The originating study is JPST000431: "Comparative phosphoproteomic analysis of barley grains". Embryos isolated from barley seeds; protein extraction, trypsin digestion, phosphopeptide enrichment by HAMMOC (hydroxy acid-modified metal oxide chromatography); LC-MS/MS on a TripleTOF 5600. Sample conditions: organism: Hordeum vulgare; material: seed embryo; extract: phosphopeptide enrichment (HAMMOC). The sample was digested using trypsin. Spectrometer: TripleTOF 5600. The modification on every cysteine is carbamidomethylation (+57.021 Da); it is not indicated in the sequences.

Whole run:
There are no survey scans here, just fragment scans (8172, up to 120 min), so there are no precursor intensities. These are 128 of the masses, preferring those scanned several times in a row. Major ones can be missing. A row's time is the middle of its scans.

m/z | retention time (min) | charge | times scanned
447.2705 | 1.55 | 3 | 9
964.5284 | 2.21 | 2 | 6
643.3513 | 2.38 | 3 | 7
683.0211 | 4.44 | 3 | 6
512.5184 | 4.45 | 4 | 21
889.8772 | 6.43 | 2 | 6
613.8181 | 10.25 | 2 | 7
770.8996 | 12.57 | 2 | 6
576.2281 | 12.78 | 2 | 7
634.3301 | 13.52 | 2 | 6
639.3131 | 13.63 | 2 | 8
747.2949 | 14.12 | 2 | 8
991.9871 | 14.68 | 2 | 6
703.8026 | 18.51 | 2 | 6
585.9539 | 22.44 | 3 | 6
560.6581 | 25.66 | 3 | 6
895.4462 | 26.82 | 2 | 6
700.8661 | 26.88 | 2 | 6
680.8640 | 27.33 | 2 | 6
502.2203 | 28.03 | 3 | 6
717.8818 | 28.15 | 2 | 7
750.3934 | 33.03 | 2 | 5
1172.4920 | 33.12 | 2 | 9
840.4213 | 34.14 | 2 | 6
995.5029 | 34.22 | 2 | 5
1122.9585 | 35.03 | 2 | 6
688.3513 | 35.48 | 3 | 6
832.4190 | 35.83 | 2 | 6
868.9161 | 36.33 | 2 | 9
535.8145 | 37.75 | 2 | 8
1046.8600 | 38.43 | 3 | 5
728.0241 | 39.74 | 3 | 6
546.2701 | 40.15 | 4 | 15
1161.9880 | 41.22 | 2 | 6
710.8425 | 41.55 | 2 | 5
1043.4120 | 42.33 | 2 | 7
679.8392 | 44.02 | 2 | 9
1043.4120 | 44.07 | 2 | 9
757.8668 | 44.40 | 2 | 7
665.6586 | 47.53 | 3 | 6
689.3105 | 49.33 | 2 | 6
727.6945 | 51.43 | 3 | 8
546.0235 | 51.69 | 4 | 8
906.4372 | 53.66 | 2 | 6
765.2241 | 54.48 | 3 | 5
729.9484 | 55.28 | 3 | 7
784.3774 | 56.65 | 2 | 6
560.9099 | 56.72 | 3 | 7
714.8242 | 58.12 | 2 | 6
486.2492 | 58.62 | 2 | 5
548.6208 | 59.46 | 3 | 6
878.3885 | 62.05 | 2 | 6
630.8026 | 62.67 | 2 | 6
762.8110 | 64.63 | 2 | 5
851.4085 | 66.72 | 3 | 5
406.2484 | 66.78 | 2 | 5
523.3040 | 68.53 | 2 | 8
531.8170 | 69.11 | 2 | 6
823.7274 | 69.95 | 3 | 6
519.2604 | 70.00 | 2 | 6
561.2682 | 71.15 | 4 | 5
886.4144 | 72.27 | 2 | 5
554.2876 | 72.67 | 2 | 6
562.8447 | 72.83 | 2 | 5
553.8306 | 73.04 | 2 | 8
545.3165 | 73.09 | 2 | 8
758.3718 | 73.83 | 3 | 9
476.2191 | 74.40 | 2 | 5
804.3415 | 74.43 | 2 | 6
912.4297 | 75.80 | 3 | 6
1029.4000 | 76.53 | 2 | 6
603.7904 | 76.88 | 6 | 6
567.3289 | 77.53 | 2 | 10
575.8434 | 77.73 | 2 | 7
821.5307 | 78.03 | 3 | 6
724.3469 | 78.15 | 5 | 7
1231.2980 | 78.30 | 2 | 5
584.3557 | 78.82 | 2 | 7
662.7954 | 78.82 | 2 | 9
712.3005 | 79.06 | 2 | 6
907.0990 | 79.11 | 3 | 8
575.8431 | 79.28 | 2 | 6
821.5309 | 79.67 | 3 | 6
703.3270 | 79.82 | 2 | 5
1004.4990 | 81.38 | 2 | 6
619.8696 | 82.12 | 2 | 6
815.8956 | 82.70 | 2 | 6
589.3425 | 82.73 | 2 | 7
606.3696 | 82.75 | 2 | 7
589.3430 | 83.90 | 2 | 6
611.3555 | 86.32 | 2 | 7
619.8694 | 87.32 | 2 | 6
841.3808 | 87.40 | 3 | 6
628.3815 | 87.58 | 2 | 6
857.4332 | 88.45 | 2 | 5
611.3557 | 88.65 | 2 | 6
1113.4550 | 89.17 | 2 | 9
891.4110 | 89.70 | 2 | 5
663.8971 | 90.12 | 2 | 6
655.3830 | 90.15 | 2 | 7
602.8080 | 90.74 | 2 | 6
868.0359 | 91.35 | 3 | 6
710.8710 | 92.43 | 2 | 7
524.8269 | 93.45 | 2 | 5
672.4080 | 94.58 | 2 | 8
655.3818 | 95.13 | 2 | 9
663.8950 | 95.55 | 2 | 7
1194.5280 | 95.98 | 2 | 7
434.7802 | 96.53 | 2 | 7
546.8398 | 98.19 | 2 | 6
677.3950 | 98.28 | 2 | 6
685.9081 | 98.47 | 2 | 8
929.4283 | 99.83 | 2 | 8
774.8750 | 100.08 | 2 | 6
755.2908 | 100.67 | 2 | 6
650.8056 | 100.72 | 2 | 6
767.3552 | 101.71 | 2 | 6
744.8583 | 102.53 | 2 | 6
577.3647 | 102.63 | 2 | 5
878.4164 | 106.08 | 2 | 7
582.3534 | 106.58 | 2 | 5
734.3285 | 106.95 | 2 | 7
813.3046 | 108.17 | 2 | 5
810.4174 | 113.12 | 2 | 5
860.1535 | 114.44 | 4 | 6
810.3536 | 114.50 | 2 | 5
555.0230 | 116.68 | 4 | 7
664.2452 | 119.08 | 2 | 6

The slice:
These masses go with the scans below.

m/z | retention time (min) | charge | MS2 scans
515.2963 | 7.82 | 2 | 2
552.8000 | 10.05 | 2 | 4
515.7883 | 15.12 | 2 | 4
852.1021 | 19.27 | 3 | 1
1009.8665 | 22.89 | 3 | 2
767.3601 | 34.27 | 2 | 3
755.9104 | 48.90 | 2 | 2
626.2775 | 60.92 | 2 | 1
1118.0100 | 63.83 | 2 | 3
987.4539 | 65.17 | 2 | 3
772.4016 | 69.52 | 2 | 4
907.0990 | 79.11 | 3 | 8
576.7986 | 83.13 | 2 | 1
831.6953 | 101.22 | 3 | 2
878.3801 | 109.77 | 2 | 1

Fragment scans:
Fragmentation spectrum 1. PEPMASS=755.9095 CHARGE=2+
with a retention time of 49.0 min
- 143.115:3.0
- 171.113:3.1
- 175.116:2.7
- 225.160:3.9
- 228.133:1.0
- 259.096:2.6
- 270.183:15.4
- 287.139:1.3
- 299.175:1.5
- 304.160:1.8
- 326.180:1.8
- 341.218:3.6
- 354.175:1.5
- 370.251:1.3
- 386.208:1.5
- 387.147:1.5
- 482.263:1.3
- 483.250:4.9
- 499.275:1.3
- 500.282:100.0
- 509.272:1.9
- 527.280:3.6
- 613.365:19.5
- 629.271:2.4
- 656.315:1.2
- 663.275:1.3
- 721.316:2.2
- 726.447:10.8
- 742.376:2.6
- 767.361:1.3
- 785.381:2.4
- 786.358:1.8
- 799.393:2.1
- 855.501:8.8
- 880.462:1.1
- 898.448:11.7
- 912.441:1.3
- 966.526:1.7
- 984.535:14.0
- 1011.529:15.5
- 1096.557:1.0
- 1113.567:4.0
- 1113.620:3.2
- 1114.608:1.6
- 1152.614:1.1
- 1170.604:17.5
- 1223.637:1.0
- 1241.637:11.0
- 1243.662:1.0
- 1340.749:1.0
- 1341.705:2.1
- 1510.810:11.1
Suggested sequence: GIVAGEEELIPVER
Match confidence: 99%
Assignments:
143.12 → a2
171.11 → b2
175.12 → y1
228.13 → int VAG
270.18 → b3
287.14 → y2-NH3
304.16 → y2
341.22 → b4
386.21 → y3-NH3
387.15 → int AGEE
482.26 → y4-H2O
483.25 → y4-NH3
500.28 → y4
509.27 → b6-H2O
527.28 → b6
613.37 → y5
656.32 → b7
726.45 → y6
767.36 → b8-H2O
785.38 → b8
855.50 → y7
898.45 → b9
966.53 → y8-H2O
984.54 → y8
1011.53 → b10
1096.56 → y9-NH3
1113.57 → y9
1170.60 → y10
1223.64 → y11-H2O
1241.64 → y11
1510.81 → p

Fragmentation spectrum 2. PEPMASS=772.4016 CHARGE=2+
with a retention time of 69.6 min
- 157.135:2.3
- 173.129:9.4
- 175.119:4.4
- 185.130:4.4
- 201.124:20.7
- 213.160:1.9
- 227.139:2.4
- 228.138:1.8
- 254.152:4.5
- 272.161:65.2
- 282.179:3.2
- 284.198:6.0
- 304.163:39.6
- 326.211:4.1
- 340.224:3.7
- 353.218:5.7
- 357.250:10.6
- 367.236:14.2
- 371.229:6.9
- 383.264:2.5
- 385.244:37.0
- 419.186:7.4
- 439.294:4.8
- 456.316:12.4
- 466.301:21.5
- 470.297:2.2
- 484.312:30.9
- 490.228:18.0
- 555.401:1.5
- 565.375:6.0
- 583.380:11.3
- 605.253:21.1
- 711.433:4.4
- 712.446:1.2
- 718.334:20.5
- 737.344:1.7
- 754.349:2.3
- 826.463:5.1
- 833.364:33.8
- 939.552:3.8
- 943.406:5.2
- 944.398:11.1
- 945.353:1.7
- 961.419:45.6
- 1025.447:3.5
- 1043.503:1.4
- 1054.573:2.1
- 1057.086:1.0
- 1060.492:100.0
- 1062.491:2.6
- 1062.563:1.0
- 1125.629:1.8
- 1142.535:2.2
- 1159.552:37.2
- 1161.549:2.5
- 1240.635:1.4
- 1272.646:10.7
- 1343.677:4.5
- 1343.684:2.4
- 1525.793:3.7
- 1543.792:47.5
Suggested sequence: SLALVVQDIDADER
Match confidence: 99%
Assignments:
173.13 → a2
175.12 → y1
201.12 → b2
213.16 → int LV
254.15 → b3-H2O
272.16 → b3
284.20 → int ALV
304.16 → y2
357.25 → a4
367.24 → b4-H2O
383.26 → int ALVV
385.24 → b4
419.19 → y3
456.32 → a5
466.30 → b5-H2O
484.31 → b5
490.23 → y4
565.38 → b6-H2O
583.38 → b6
605.25 → y5
711.43 → b7
718.33 → y6
826.46 → b8
833.36 → y7
939.55 → b9
943.41 → y8-H2O
944.40 → y8-NH3
961.42 → y8
1054.57 → b10
1060.49 → y9
1125.63 → b11
1142.54 → y10-NH3
1159.55 → y10
1240.64 → b12
1272.65 → y11
1343.68 → y12
1543.79 → p

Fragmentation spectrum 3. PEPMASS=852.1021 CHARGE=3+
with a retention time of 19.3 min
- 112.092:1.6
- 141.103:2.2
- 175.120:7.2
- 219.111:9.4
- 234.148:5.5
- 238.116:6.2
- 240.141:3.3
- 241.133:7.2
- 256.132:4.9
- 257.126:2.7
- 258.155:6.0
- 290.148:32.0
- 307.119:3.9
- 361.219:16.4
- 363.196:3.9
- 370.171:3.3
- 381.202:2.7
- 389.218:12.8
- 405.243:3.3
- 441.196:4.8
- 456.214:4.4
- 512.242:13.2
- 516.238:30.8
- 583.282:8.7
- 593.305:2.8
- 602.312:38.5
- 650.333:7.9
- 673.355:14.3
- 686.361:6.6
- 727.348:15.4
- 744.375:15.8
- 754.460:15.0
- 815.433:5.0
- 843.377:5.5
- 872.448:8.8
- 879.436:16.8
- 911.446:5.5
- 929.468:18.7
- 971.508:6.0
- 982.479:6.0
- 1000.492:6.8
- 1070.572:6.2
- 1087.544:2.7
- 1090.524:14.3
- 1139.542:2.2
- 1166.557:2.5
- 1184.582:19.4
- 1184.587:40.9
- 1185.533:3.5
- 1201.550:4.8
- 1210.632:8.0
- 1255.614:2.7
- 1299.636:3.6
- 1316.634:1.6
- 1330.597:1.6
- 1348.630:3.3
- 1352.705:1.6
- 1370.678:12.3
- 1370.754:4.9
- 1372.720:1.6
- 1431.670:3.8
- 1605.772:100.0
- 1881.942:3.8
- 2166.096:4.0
Suggested sequence: FAAVPSGGGGVAVSAAAPSAGGAAAPAAESK
Match confidence: 99%
Assignments:
219.11 → b2
234.15 → y2
256.13 → int APS
257.13 → int AGGA
290.15 → b3
370.17 → int PSAGG
389.22 → b4
602.31 → y6
673.36 → y7
727.35 → y8-NH3
744.38 → b9
815.43 → y9
872.45 → y10
911.45 → y11-H2O
929.47 → y11
971.51 → b12
982.48 → y12-H2O
1000.49 → y12
1070.57 → b13
1087.54 → y13
1184.59 → y14
1210.63 → b15-H2O
1255.61 → y15
1352.71 → b17-H2O
1881.94 → b24
2166.10 → y27

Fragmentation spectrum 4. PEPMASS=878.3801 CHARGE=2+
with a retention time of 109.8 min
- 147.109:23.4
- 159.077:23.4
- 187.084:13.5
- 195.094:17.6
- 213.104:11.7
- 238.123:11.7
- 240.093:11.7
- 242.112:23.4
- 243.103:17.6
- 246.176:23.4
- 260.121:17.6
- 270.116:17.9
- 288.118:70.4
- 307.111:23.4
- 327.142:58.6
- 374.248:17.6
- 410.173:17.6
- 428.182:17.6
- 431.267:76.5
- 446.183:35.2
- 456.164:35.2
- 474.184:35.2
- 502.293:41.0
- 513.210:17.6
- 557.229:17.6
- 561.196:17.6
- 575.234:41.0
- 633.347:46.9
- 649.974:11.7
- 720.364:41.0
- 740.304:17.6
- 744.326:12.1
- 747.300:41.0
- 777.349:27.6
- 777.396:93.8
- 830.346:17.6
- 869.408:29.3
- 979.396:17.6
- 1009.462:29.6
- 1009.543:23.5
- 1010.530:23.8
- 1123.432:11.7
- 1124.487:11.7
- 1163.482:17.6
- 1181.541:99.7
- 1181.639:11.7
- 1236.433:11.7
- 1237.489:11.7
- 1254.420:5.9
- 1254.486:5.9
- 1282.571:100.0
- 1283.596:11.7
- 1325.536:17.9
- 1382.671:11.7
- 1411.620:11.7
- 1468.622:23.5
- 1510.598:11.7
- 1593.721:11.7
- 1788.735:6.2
Suggested sequence: DATGQ(+0.98)TGDMTGSMAGQVK
Match confidence: 98%
Assignments:
159.08 → a2
260.12 → a3
288.12 → b3
431.27 → y4
456.16 → b5-H2O
474.18 → b5
502.29 → y5
557.23 → b6-H2O
575.23 → b6
633.35 → y6
720.36 → y7
777.40 → y8
1009.46 → y10
1123.43 → b12
1124.49 → y11
1181.54 → y12
1236.43 → b13-H2O
1254.49 → b13
1282.57 → y13
1411.62 → y14
1468.62 → y15
1510.60 → b16

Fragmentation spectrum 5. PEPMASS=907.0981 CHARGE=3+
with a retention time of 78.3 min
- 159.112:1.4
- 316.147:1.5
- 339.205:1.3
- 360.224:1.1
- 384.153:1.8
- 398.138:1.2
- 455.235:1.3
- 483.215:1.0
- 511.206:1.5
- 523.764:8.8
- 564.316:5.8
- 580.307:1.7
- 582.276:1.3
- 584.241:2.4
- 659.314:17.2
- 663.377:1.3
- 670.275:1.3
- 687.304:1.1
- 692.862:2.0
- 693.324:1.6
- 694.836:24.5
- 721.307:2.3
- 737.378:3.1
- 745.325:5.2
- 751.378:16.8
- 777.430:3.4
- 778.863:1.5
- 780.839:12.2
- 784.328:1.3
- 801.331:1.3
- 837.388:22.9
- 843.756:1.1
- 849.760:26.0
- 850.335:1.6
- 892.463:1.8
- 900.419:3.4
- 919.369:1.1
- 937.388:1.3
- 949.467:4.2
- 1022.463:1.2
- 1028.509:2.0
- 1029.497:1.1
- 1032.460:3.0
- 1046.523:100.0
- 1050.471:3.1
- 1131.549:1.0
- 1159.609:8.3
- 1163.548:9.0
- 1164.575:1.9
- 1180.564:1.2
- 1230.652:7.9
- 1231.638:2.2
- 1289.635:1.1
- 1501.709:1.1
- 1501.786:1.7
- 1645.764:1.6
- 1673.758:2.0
Suggested sequence: RGEVAYQLELPASFGNM(+15.99)HDVFHVS
Match confidence: 60%
Close rivals: anything else - 40%
Assignments:
523.76 → b9^2+
580.31 → b10^2+
659.31 → b6-NH3
780.84 → y14^2+
837.39 → y15^2+
1022.46 → y18^2+
1028.51 → b9-H2O
1029.50 → b9-NH3
1046.52 → b9
1159.61 → b10
1180.56 → b21-H2O^2+
1673.76 → y15

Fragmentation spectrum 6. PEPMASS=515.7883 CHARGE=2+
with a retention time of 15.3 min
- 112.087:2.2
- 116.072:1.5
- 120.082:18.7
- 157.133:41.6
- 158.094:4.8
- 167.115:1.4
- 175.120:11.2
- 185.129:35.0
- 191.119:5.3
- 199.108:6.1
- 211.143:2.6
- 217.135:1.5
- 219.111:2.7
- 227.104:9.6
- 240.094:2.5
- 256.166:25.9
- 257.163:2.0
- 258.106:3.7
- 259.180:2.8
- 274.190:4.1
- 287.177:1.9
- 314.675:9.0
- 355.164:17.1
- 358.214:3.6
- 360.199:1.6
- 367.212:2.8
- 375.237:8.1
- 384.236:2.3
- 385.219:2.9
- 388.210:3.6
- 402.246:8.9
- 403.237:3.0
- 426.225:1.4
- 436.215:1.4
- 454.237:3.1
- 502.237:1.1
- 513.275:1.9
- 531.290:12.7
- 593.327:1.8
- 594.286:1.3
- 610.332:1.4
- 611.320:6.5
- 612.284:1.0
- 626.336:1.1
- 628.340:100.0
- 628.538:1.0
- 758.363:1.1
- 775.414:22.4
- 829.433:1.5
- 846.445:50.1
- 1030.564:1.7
Suggested sequence: ALAFPQ(+0.98)QVR
Match confidence: 90%
Close rivals: ALAFPQQ(+0.98)VR - 10%
Assignments under the best match:
112.09 → R-NH3 immonium
120.08 → F immonium
157.13 → a2
158.09 → y1-NH3
167.12 → b2-H2O
175.12 → y1
185.13 → b2
199.11 → int PQ(+0.98)-CO
227.10 → int PQ(+0.98)
256.17 → b3
257.16 → y2-NH3
274.19 → y2
314.68 → y5^2+
355.16 → int PQ(+0.98)Q
375.24 → a4
384.24 → y3-H2O
385.22 → b4-H2O
388.21 → y6^2+
402.25 → y3
403.24 → b4
531.29 → y4
611.32 → b6-H2O
628.34 → y5
775.41 → y6
829.43 → y7-NH3
846.45 → y7

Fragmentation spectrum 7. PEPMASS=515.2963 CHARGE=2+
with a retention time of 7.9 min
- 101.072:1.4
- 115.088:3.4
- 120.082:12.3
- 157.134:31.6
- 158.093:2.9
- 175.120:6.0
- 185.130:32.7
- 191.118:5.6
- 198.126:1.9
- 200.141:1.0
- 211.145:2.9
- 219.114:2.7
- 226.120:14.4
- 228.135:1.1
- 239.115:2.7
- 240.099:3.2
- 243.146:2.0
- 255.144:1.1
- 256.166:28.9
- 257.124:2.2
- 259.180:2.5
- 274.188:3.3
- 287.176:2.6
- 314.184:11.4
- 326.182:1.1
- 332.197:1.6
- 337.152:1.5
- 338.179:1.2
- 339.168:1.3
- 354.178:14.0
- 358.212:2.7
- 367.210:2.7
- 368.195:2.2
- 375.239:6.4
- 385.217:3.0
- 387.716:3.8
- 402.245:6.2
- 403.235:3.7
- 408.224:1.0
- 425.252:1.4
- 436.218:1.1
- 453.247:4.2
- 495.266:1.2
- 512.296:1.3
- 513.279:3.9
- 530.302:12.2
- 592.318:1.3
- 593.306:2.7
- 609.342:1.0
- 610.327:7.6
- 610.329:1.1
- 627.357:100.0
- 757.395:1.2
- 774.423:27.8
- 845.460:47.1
Against scan 6, the neutral mass is about 0.98 Da lighter. Recurring here: that scan's b2, b3, b4, y1, y2 and y3. Shifted by that mass, divided by the ion's charge: that scan's y4 to 530.30, y5 to 627.36, y5^2+ to 314.18, y6 to 774.42, y6^2+ to 387.72.
Suggested sequence: ALAFPQQVR
Match confidence: 99%
Assignments:
101.07 → Q immonium
120.08 → F immonium
157.13 → a2
158.09 → y1-NH3
175.12 → y1
185.13 → b2
191.12 → int AF-CO
198.13 → int PQ-CO
200.14 → int QV-CO
219.11 → int AF
226.12 → int PQ
228.14 → int QV
256.17 → b3
257.12 → int QQ
274.19 → y2
314.18 → y5^2+
332.20 → int LAF
354.18 → int PQQ
375.24 → a4
385.22 → b4-H2O
387.72 → y6^2+
402.25 → y3
403.24 → b4
453.25 → int PQQV
512.30 → y4-H2O
513.28 → y4-NH3
530.30 → y4
610.33 → b6-H2O
627.36 → y5
757.40 → y6-NH3
774.42 → y6
845.46 → y7

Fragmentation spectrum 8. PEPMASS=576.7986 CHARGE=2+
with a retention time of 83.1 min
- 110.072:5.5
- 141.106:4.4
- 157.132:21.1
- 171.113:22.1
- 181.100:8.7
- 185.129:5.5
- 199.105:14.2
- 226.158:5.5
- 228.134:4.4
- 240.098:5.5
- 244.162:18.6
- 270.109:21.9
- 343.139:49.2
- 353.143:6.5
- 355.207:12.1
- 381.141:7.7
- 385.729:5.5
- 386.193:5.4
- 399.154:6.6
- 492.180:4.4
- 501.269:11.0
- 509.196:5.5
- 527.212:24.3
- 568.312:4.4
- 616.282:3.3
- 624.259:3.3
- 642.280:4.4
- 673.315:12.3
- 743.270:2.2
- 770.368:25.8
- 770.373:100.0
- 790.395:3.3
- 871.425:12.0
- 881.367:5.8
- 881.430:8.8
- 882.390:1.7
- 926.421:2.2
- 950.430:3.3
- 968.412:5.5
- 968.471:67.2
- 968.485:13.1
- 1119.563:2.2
Suggested sequence: ALPTPGDEQPK
Match confidence: 99%
Assignments:
157.13 → a2
185.13 → b2
244.16 → y2
270.11 → int PGD
399.15 → int PGDE
501.27 → y4
527.21 → int PGDEQ
624.26 → int PGDEQP
673.32 → y6
770.37 → y7
871.43 → y8
968.47 → y9

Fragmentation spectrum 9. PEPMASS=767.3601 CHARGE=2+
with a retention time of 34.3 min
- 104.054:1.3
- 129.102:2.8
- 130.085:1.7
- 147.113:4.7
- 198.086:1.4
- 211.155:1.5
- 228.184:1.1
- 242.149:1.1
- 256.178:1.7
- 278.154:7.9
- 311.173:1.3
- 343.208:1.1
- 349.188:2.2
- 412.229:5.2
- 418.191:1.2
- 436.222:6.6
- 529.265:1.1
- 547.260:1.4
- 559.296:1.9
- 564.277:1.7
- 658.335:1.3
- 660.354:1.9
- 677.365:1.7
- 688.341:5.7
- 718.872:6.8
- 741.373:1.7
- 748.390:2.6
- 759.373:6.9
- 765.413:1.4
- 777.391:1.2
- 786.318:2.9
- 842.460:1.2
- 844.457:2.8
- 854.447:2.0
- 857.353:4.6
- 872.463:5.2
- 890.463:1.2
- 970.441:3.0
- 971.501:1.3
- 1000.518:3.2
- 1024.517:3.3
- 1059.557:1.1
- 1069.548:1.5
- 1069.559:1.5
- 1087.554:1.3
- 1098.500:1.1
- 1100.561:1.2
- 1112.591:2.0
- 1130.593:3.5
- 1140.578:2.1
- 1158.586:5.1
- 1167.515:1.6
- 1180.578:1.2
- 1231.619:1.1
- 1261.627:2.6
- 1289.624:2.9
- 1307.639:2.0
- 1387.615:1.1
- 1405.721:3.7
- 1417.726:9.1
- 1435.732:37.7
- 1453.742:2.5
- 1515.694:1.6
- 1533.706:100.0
Suggested sequence: RVSS(+79.97)FEALQSAMK
Match confidence: 85%
Close rivals: RVS(+79.97)SFEALQSAMK - 10%
Assignments under the best match:
104.05 → M immonium
129.10 → y1-H2O
130.09 → y1-NH3
147.11 → y1
228.18 → a2
256.18 → b2
278.15 → y2
343.21 → b3
349.19 → y3
412.23 → b4-H3PO4
436.22 → y4
547.26 → y5-NH3
559.30 → b5-H3PO4
564.28 → y5
677.37 → y6
688.34 → b6-H3PO4
748.39 → y7
759.37 → b7-H3PO4
786.32 → b6
857.35 → b7
872.46 → b8-H3PO4
970.44 → b8
1000.52 → b9-H3PO4
1024.52 → y9
1087.55 → b10-H3PO4
1098.50 → b9
1158.59 → b11-H3PO4
1167.52 → b10-H2O
1180.58 → y11-H3PO4
1289.62 → b12-H3PO4
1387.62 → b12
1533.71 → p

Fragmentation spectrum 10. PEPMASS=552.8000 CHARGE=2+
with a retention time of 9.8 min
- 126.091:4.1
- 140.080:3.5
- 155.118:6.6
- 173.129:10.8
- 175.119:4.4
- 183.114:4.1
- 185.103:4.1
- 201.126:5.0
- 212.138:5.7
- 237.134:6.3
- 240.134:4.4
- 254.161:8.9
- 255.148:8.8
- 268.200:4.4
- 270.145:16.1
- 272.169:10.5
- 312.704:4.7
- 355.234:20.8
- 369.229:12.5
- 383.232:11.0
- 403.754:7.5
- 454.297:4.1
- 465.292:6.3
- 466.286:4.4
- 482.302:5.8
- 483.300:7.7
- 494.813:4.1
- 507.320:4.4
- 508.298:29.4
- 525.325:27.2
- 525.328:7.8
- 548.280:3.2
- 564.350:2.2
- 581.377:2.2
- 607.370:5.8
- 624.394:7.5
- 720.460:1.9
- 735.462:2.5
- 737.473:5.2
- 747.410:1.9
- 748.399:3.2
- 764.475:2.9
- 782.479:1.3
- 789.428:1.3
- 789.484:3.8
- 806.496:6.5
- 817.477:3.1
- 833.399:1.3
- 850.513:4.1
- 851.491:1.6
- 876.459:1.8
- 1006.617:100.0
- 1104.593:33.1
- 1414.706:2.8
Suggested sequence: SLS(+79.97)LVPRPR
Match confidence: 99%
Assignments:
173.13 → a2
175.12 → y1
183.11 → b2-H2O
201.13 → b2
254.16 → y2-H2O
255.15 → y2-NH3
270.15 → b3-H3PO4
272.17 → y2
312.70 → y5^2+
383.23 → b4-H3PO4
403.75 → y7-H3PO4^2+
482.30 → b5-H3PO4
508.30 → y4-NH3
525.33 → y4
607.37 → y5-NH3
624.39 → y5
720.46 → y6-NH3
735.46 → b7-H3PO4
737.47 → y6
806.50 → y7-H3PO4
1104.59 → p

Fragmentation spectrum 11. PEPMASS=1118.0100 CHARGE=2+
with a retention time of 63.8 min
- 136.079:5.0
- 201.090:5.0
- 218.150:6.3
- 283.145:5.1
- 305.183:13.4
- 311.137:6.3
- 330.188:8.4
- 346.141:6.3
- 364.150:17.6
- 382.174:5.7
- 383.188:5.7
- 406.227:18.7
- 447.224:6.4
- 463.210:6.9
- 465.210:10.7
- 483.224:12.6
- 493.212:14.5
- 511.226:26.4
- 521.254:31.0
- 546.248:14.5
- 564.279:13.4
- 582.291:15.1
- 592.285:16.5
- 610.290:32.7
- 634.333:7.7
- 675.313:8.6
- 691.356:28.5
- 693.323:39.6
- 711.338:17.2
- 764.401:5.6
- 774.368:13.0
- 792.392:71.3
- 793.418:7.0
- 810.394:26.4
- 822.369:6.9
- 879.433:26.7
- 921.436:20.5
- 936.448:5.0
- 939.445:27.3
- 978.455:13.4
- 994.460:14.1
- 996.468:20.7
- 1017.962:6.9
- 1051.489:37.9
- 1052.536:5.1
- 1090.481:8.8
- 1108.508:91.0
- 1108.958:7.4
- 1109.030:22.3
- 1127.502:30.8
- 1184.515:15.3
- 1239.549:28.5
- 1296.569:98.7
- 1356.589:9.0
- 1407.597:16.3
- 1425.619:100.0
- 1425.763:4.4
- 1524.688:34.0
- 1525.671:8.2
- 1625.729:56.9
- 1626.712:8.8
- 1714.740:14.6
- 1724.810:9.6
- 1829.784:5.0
Suggested sequence: EAYFVTVEGMGGDSTGLDTSAK
Match confidence: 99%
Assignments:
201.09 → b2
218.15 → y2
283.15 → int YF-CO
305.18 → y3
311.14 → int YF
346.14 → b3-H2O
364.15 → b3
382.17 → int AYF
406.23 → y4
483.22 → a4
493.21 → b4-H2O
511.23 → b4
521.25 → y5
546.25 → y12-NH3^2+
582.29 → a5
592.29 → b5-H2O
610.29 → b5
634.33 → y6
691.36 → y7
693.32 → b6-H2O
711.34 → b6
792.39 → b7-H2O
810.39 → b7
879.43 → y9
921.44 → b8-H2O
936.45 → y19^2+
939.45 → b8
978.46 → b9-H2O
994.46 → y10
996.47 → b9
1017.96 → y20^2+
1051.49 → y11
1090.48 → y12-H2O
1108.51 → y12
1127.50 → b10
1184.52 → b11
1239.55 → y13
1296.57 → y14
1356.59 → b13
1407.60 → y15-H2O
1425.62 → y15
1524.69 → y16
1625.73 → y17
1714.74 → b17
1724.81 → y18
1829.78 → b18

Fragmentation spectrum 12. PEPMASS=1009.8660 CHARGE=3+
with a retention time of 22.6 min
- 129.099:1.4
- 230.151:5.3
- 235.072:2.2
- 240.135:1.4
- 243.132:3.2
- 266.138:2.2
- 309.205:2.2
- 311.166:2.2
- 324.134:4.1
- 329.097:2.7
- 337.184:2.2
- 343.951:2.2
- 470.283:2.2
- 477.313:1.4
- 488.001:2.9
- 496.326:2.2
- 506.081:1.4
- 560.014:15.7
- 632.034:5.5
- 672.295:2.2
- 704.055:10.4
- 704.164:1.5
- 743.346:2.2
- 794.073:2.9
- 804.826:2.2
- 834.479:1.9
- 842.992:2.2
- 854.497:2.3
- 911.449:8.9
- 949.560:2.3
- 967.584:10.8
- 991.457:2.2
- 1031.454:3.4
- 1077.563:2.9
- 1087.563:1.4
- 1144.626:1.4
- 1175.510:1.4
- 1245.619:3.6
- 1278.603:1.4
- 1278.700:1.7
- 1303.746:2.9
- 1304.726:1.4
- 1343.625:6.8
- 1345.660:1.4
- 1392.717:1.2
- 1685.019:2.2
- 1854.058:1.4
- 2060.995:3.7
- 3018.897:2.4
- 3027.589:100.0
Suggested sequence: LETKPATLLPPAAPAAAAPAPSPES(+79.97)KPEPK
Match confidence: 80%
Close rivals: LETKPATLLPPAAPAAAAPAPS(+79.97)PESKPEPK - 10%
Assignments under the best match:
243.13 → b2
743.35 → y14^2+
834.48 → b18-NH3^2+
842.99 → b18^2+
854.50 → b8
949.56 → b9-H2O
967.58 → b9
991.46 → y8
1077.56 → y10-H3PO4
1087.56 → y22^2+
1303.75 → b13
1343.63 → y12
1392.72 → b28^2+
2061.00 → y21
3027.59 → p

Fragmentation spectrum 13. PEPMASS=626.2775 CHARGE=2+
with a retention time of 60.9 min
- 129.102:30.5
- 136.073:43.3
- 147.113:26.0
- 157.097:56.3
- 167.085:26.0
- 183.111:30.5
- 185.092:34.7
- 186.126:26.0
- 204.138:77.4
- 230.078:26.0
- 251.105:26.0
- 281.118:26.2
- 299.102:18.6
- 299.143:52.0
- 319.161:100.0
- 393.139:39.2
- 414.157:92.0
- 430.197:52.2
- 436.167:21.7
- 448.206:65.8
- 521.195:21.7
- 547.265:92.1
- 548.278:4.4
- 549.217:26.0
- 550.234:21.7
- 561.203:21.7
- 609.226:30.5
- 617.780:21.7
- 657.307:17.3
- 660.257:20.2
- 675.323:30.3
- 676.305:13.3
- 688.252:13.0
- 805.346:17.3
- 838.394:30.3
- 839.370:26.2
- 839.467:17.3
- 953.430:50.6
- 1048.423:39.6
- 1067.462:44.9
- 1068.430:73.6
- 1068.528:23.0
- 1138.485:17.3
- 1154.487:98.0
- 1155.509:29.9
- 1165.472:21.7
Suggested sequence: PSNDYQVEDGK
Match confidence: 99%
Assignments:
129.10 → y1-H2O
136.07 → Y immonium
147.11 → y1
157.10 → a2
167.09 → b2-H2O
185.09 → b2
186.13 → y2-H2O
204.14 → y2
230.08 → int ND
319.16 → y3
393.14 → int NDY
414.16 → b4
430.20 → y4-H2O
448.21 → y4
521.20 → int NDYQ
547.27 → y5
675.32 → y6
688.25 → b6-NH3
838.39 → y7
953.43 → y8
1048.42 → b9
1067.46 → y9
1154.49 → y10

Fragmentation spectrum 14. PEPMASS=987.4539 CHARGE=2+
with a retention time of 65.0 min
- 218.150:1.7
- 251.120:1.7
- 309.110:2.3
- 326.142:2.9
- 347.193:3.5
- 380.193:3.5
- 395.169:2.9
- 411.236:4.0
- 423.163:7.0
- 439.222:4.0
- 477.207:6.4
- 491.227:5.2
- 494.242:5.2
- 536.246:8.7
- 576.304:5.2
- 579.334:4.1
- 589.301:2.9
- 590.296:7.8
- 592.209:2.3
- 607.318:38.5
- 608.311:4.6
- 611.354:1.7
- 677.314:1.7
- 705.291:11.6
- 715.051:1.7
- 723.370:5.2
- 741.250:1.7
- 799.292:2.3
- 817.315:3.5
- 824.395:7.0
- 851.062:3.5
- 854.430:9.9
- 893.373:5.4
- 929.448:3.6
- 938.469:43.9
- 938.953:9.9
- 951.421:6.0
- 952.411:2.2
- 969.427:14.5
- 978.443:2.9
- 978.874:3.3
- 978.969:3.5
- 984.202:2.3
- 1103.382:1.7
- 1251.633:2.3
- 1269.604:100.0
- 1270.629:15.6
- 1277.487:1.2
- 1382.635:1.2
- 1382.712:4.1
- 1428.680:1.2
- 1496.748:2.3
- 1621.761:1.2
Suggested sequence: VS(+79.97)PNNIPSNFTFGATEAK
Match confidence: 99%
Assignments:
218.15 → y2
347.19 → y3
380.19 → b4-H3PO4
494.24 → b5-H3PO4
576.30 → y6
592.21 → b5
607.32 → b6-H3PO4
705.29 → b6
723.37 → y7
854.43 → y16^2+
938.47 → p-H3PO4^2+
978.44 → p-H2O^2+
1269.60 → y12
1382.71 → y13
1428.68 → b14-H3PO4
1496.75 → y14

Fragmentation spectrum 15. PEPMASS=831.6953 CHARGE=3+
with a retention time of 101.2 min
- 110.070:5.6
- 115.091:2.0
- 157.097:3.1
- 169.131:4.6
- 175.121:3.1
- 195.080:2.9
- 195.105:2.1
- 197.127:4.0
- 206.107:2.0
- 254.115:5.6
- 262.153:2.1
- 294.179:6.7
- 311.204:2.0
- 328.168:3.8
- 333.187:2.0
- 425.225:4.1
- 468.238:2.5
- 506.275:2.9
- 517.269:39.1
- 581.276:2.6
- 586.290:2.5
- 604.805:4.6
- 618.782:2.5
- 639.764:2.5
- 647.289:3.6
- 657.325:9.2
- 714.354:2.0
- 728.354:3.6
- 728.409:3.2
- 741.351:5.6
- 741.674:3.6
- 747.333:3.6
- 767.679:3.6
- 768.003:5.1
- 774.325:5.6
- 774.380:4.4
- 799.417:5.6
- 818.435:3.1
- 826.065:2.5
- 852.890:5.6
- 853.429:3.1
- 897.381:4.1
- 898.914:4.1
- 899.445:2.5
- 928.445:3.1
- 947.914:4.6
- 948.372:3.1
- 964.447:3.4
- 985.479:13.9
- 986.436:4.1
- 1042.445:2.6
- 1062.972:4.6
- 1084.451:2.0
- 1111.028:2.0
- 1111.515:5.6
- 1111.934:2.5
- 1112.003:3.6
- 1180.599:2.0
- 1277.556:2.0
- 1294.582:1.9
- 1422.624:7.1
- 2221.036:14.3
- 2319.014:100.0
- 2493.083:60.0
Suggested sequence: SSPPVMTTNSVDGHGEAAAS(+79.97)PSASR
Match confidence: 99%
Assignments:
110.07 → H immonium
175.12 → y1
197.13 → int PV
254.12 → b3-H2O
262.15 → y2
328.17 → int PVM
333.19 → y3
425.23 → int PPVM
468.24 → b5
517.27 → y5
581.28 → b6-H2O
586.29 → y6-H3PO4
657.33 → y7-H3PO4
799.42 → y9-H3PO4
897.38 → y9
898.91 → y19-H3PO4^2+
928.45 → y10-H3PO4
947.91 → y19^2+
964.45 → y20-H3PO4^2+
985.48 → y11-H3PO4
1062.97 → y21^2+
1111.03 → y23-H3PO4^2+
1294.58 → y14-H3PO4
2221.04 → y23-H3PO4
2319.01 → y23
2493.08 → p

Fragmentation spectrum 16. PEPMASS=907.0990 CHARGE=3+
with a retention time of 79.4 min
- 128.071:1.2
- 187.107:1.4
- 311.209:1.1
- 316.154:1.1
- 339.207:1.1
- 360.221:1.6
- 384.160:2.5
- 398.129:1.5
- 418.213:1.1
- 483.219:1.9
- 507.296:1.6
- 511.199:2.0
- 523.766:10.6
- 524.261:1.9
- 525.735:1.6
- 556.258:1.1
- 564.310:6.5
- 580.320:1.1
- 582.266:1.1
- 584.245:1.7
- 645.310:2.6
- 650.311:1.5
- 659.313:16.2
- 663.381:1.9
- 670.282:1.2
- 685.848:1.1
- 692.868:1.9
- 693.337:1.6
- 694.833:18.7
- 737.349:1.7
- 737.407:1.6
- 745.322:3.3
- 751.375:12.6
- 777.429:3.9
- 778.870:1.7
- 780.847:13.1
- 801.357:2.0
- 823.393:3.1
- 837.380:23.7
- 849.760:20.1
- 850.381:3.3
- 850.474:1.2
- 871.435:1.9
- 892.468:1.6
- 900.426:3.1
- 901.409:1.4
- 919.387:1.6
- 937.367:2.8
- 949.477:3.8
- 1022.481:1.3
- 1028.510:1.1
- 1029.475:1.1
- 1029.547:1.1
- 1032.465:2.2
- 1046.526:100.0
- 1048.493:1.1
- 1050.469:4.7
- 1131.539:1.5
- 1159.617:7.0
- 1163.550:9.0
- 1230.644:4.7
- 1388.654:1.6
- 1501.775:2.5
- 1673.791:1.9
Suggested sequence: RGEVAYQLELPASFGNM(+15.99)HDVFHVS
Match confidence: 60%
Close rivals: anything else - 40%
Assignments:
187.11 → y2-H2O
523.77 → b9^2+
580.32 → b10^2+
659.31 → b6-NH3
780.85 → y14^2+
837.38 → y15^2+
901.41 → p-NH3^3+
1022.48 → y18^2+
1028.51 → b9-H2O
1046.53 → b9
1159.62 → b10
1673.79 → y15

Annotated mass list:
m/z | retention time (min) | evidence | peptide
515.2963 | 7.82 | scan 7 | ALAFPQQVR
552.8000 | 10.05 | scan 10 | SLS(+79.97)LVPRPR
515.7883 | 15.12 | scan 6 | ALAFPQ(+0.98)QVR (site uncertain)
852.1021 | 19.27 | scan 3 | FAAVPSGGGGVAVSAAAPSAGGAAAPAAESK
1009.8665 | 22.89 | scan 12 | LETKPATLLPPAAPAAAAPAPSPES(+79.97)KPEPK (site uncertain)
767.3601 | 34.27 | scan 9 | RVSS(+79.97)FEALQSAMK (site uncertain)
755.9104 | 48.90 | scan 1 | GIVAGEEELIPVER
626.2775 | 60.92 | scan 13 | PSNDYQVEDGK
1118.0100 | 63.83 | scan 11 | EAYFVTVEGMGGDSTGLDTSAK
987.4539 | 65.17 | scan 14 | VS(+79.97)PNNIPSNFTFGATEAK
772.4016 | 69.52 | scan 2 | SLALVVQDIDADER
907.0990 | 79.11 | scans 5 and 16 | RGEVAYQLELPASFGNM(+15.99)HDVFHVS (uncertain)
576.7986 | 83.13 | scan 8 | ALPTPGDEQPK
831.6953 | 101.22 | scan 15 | SSPPVMTTNSVDGHGEAAAS(+79.97)PSASR
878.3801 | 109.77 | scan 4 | DATGQ(+0.98)TGDMTGSMAGQVK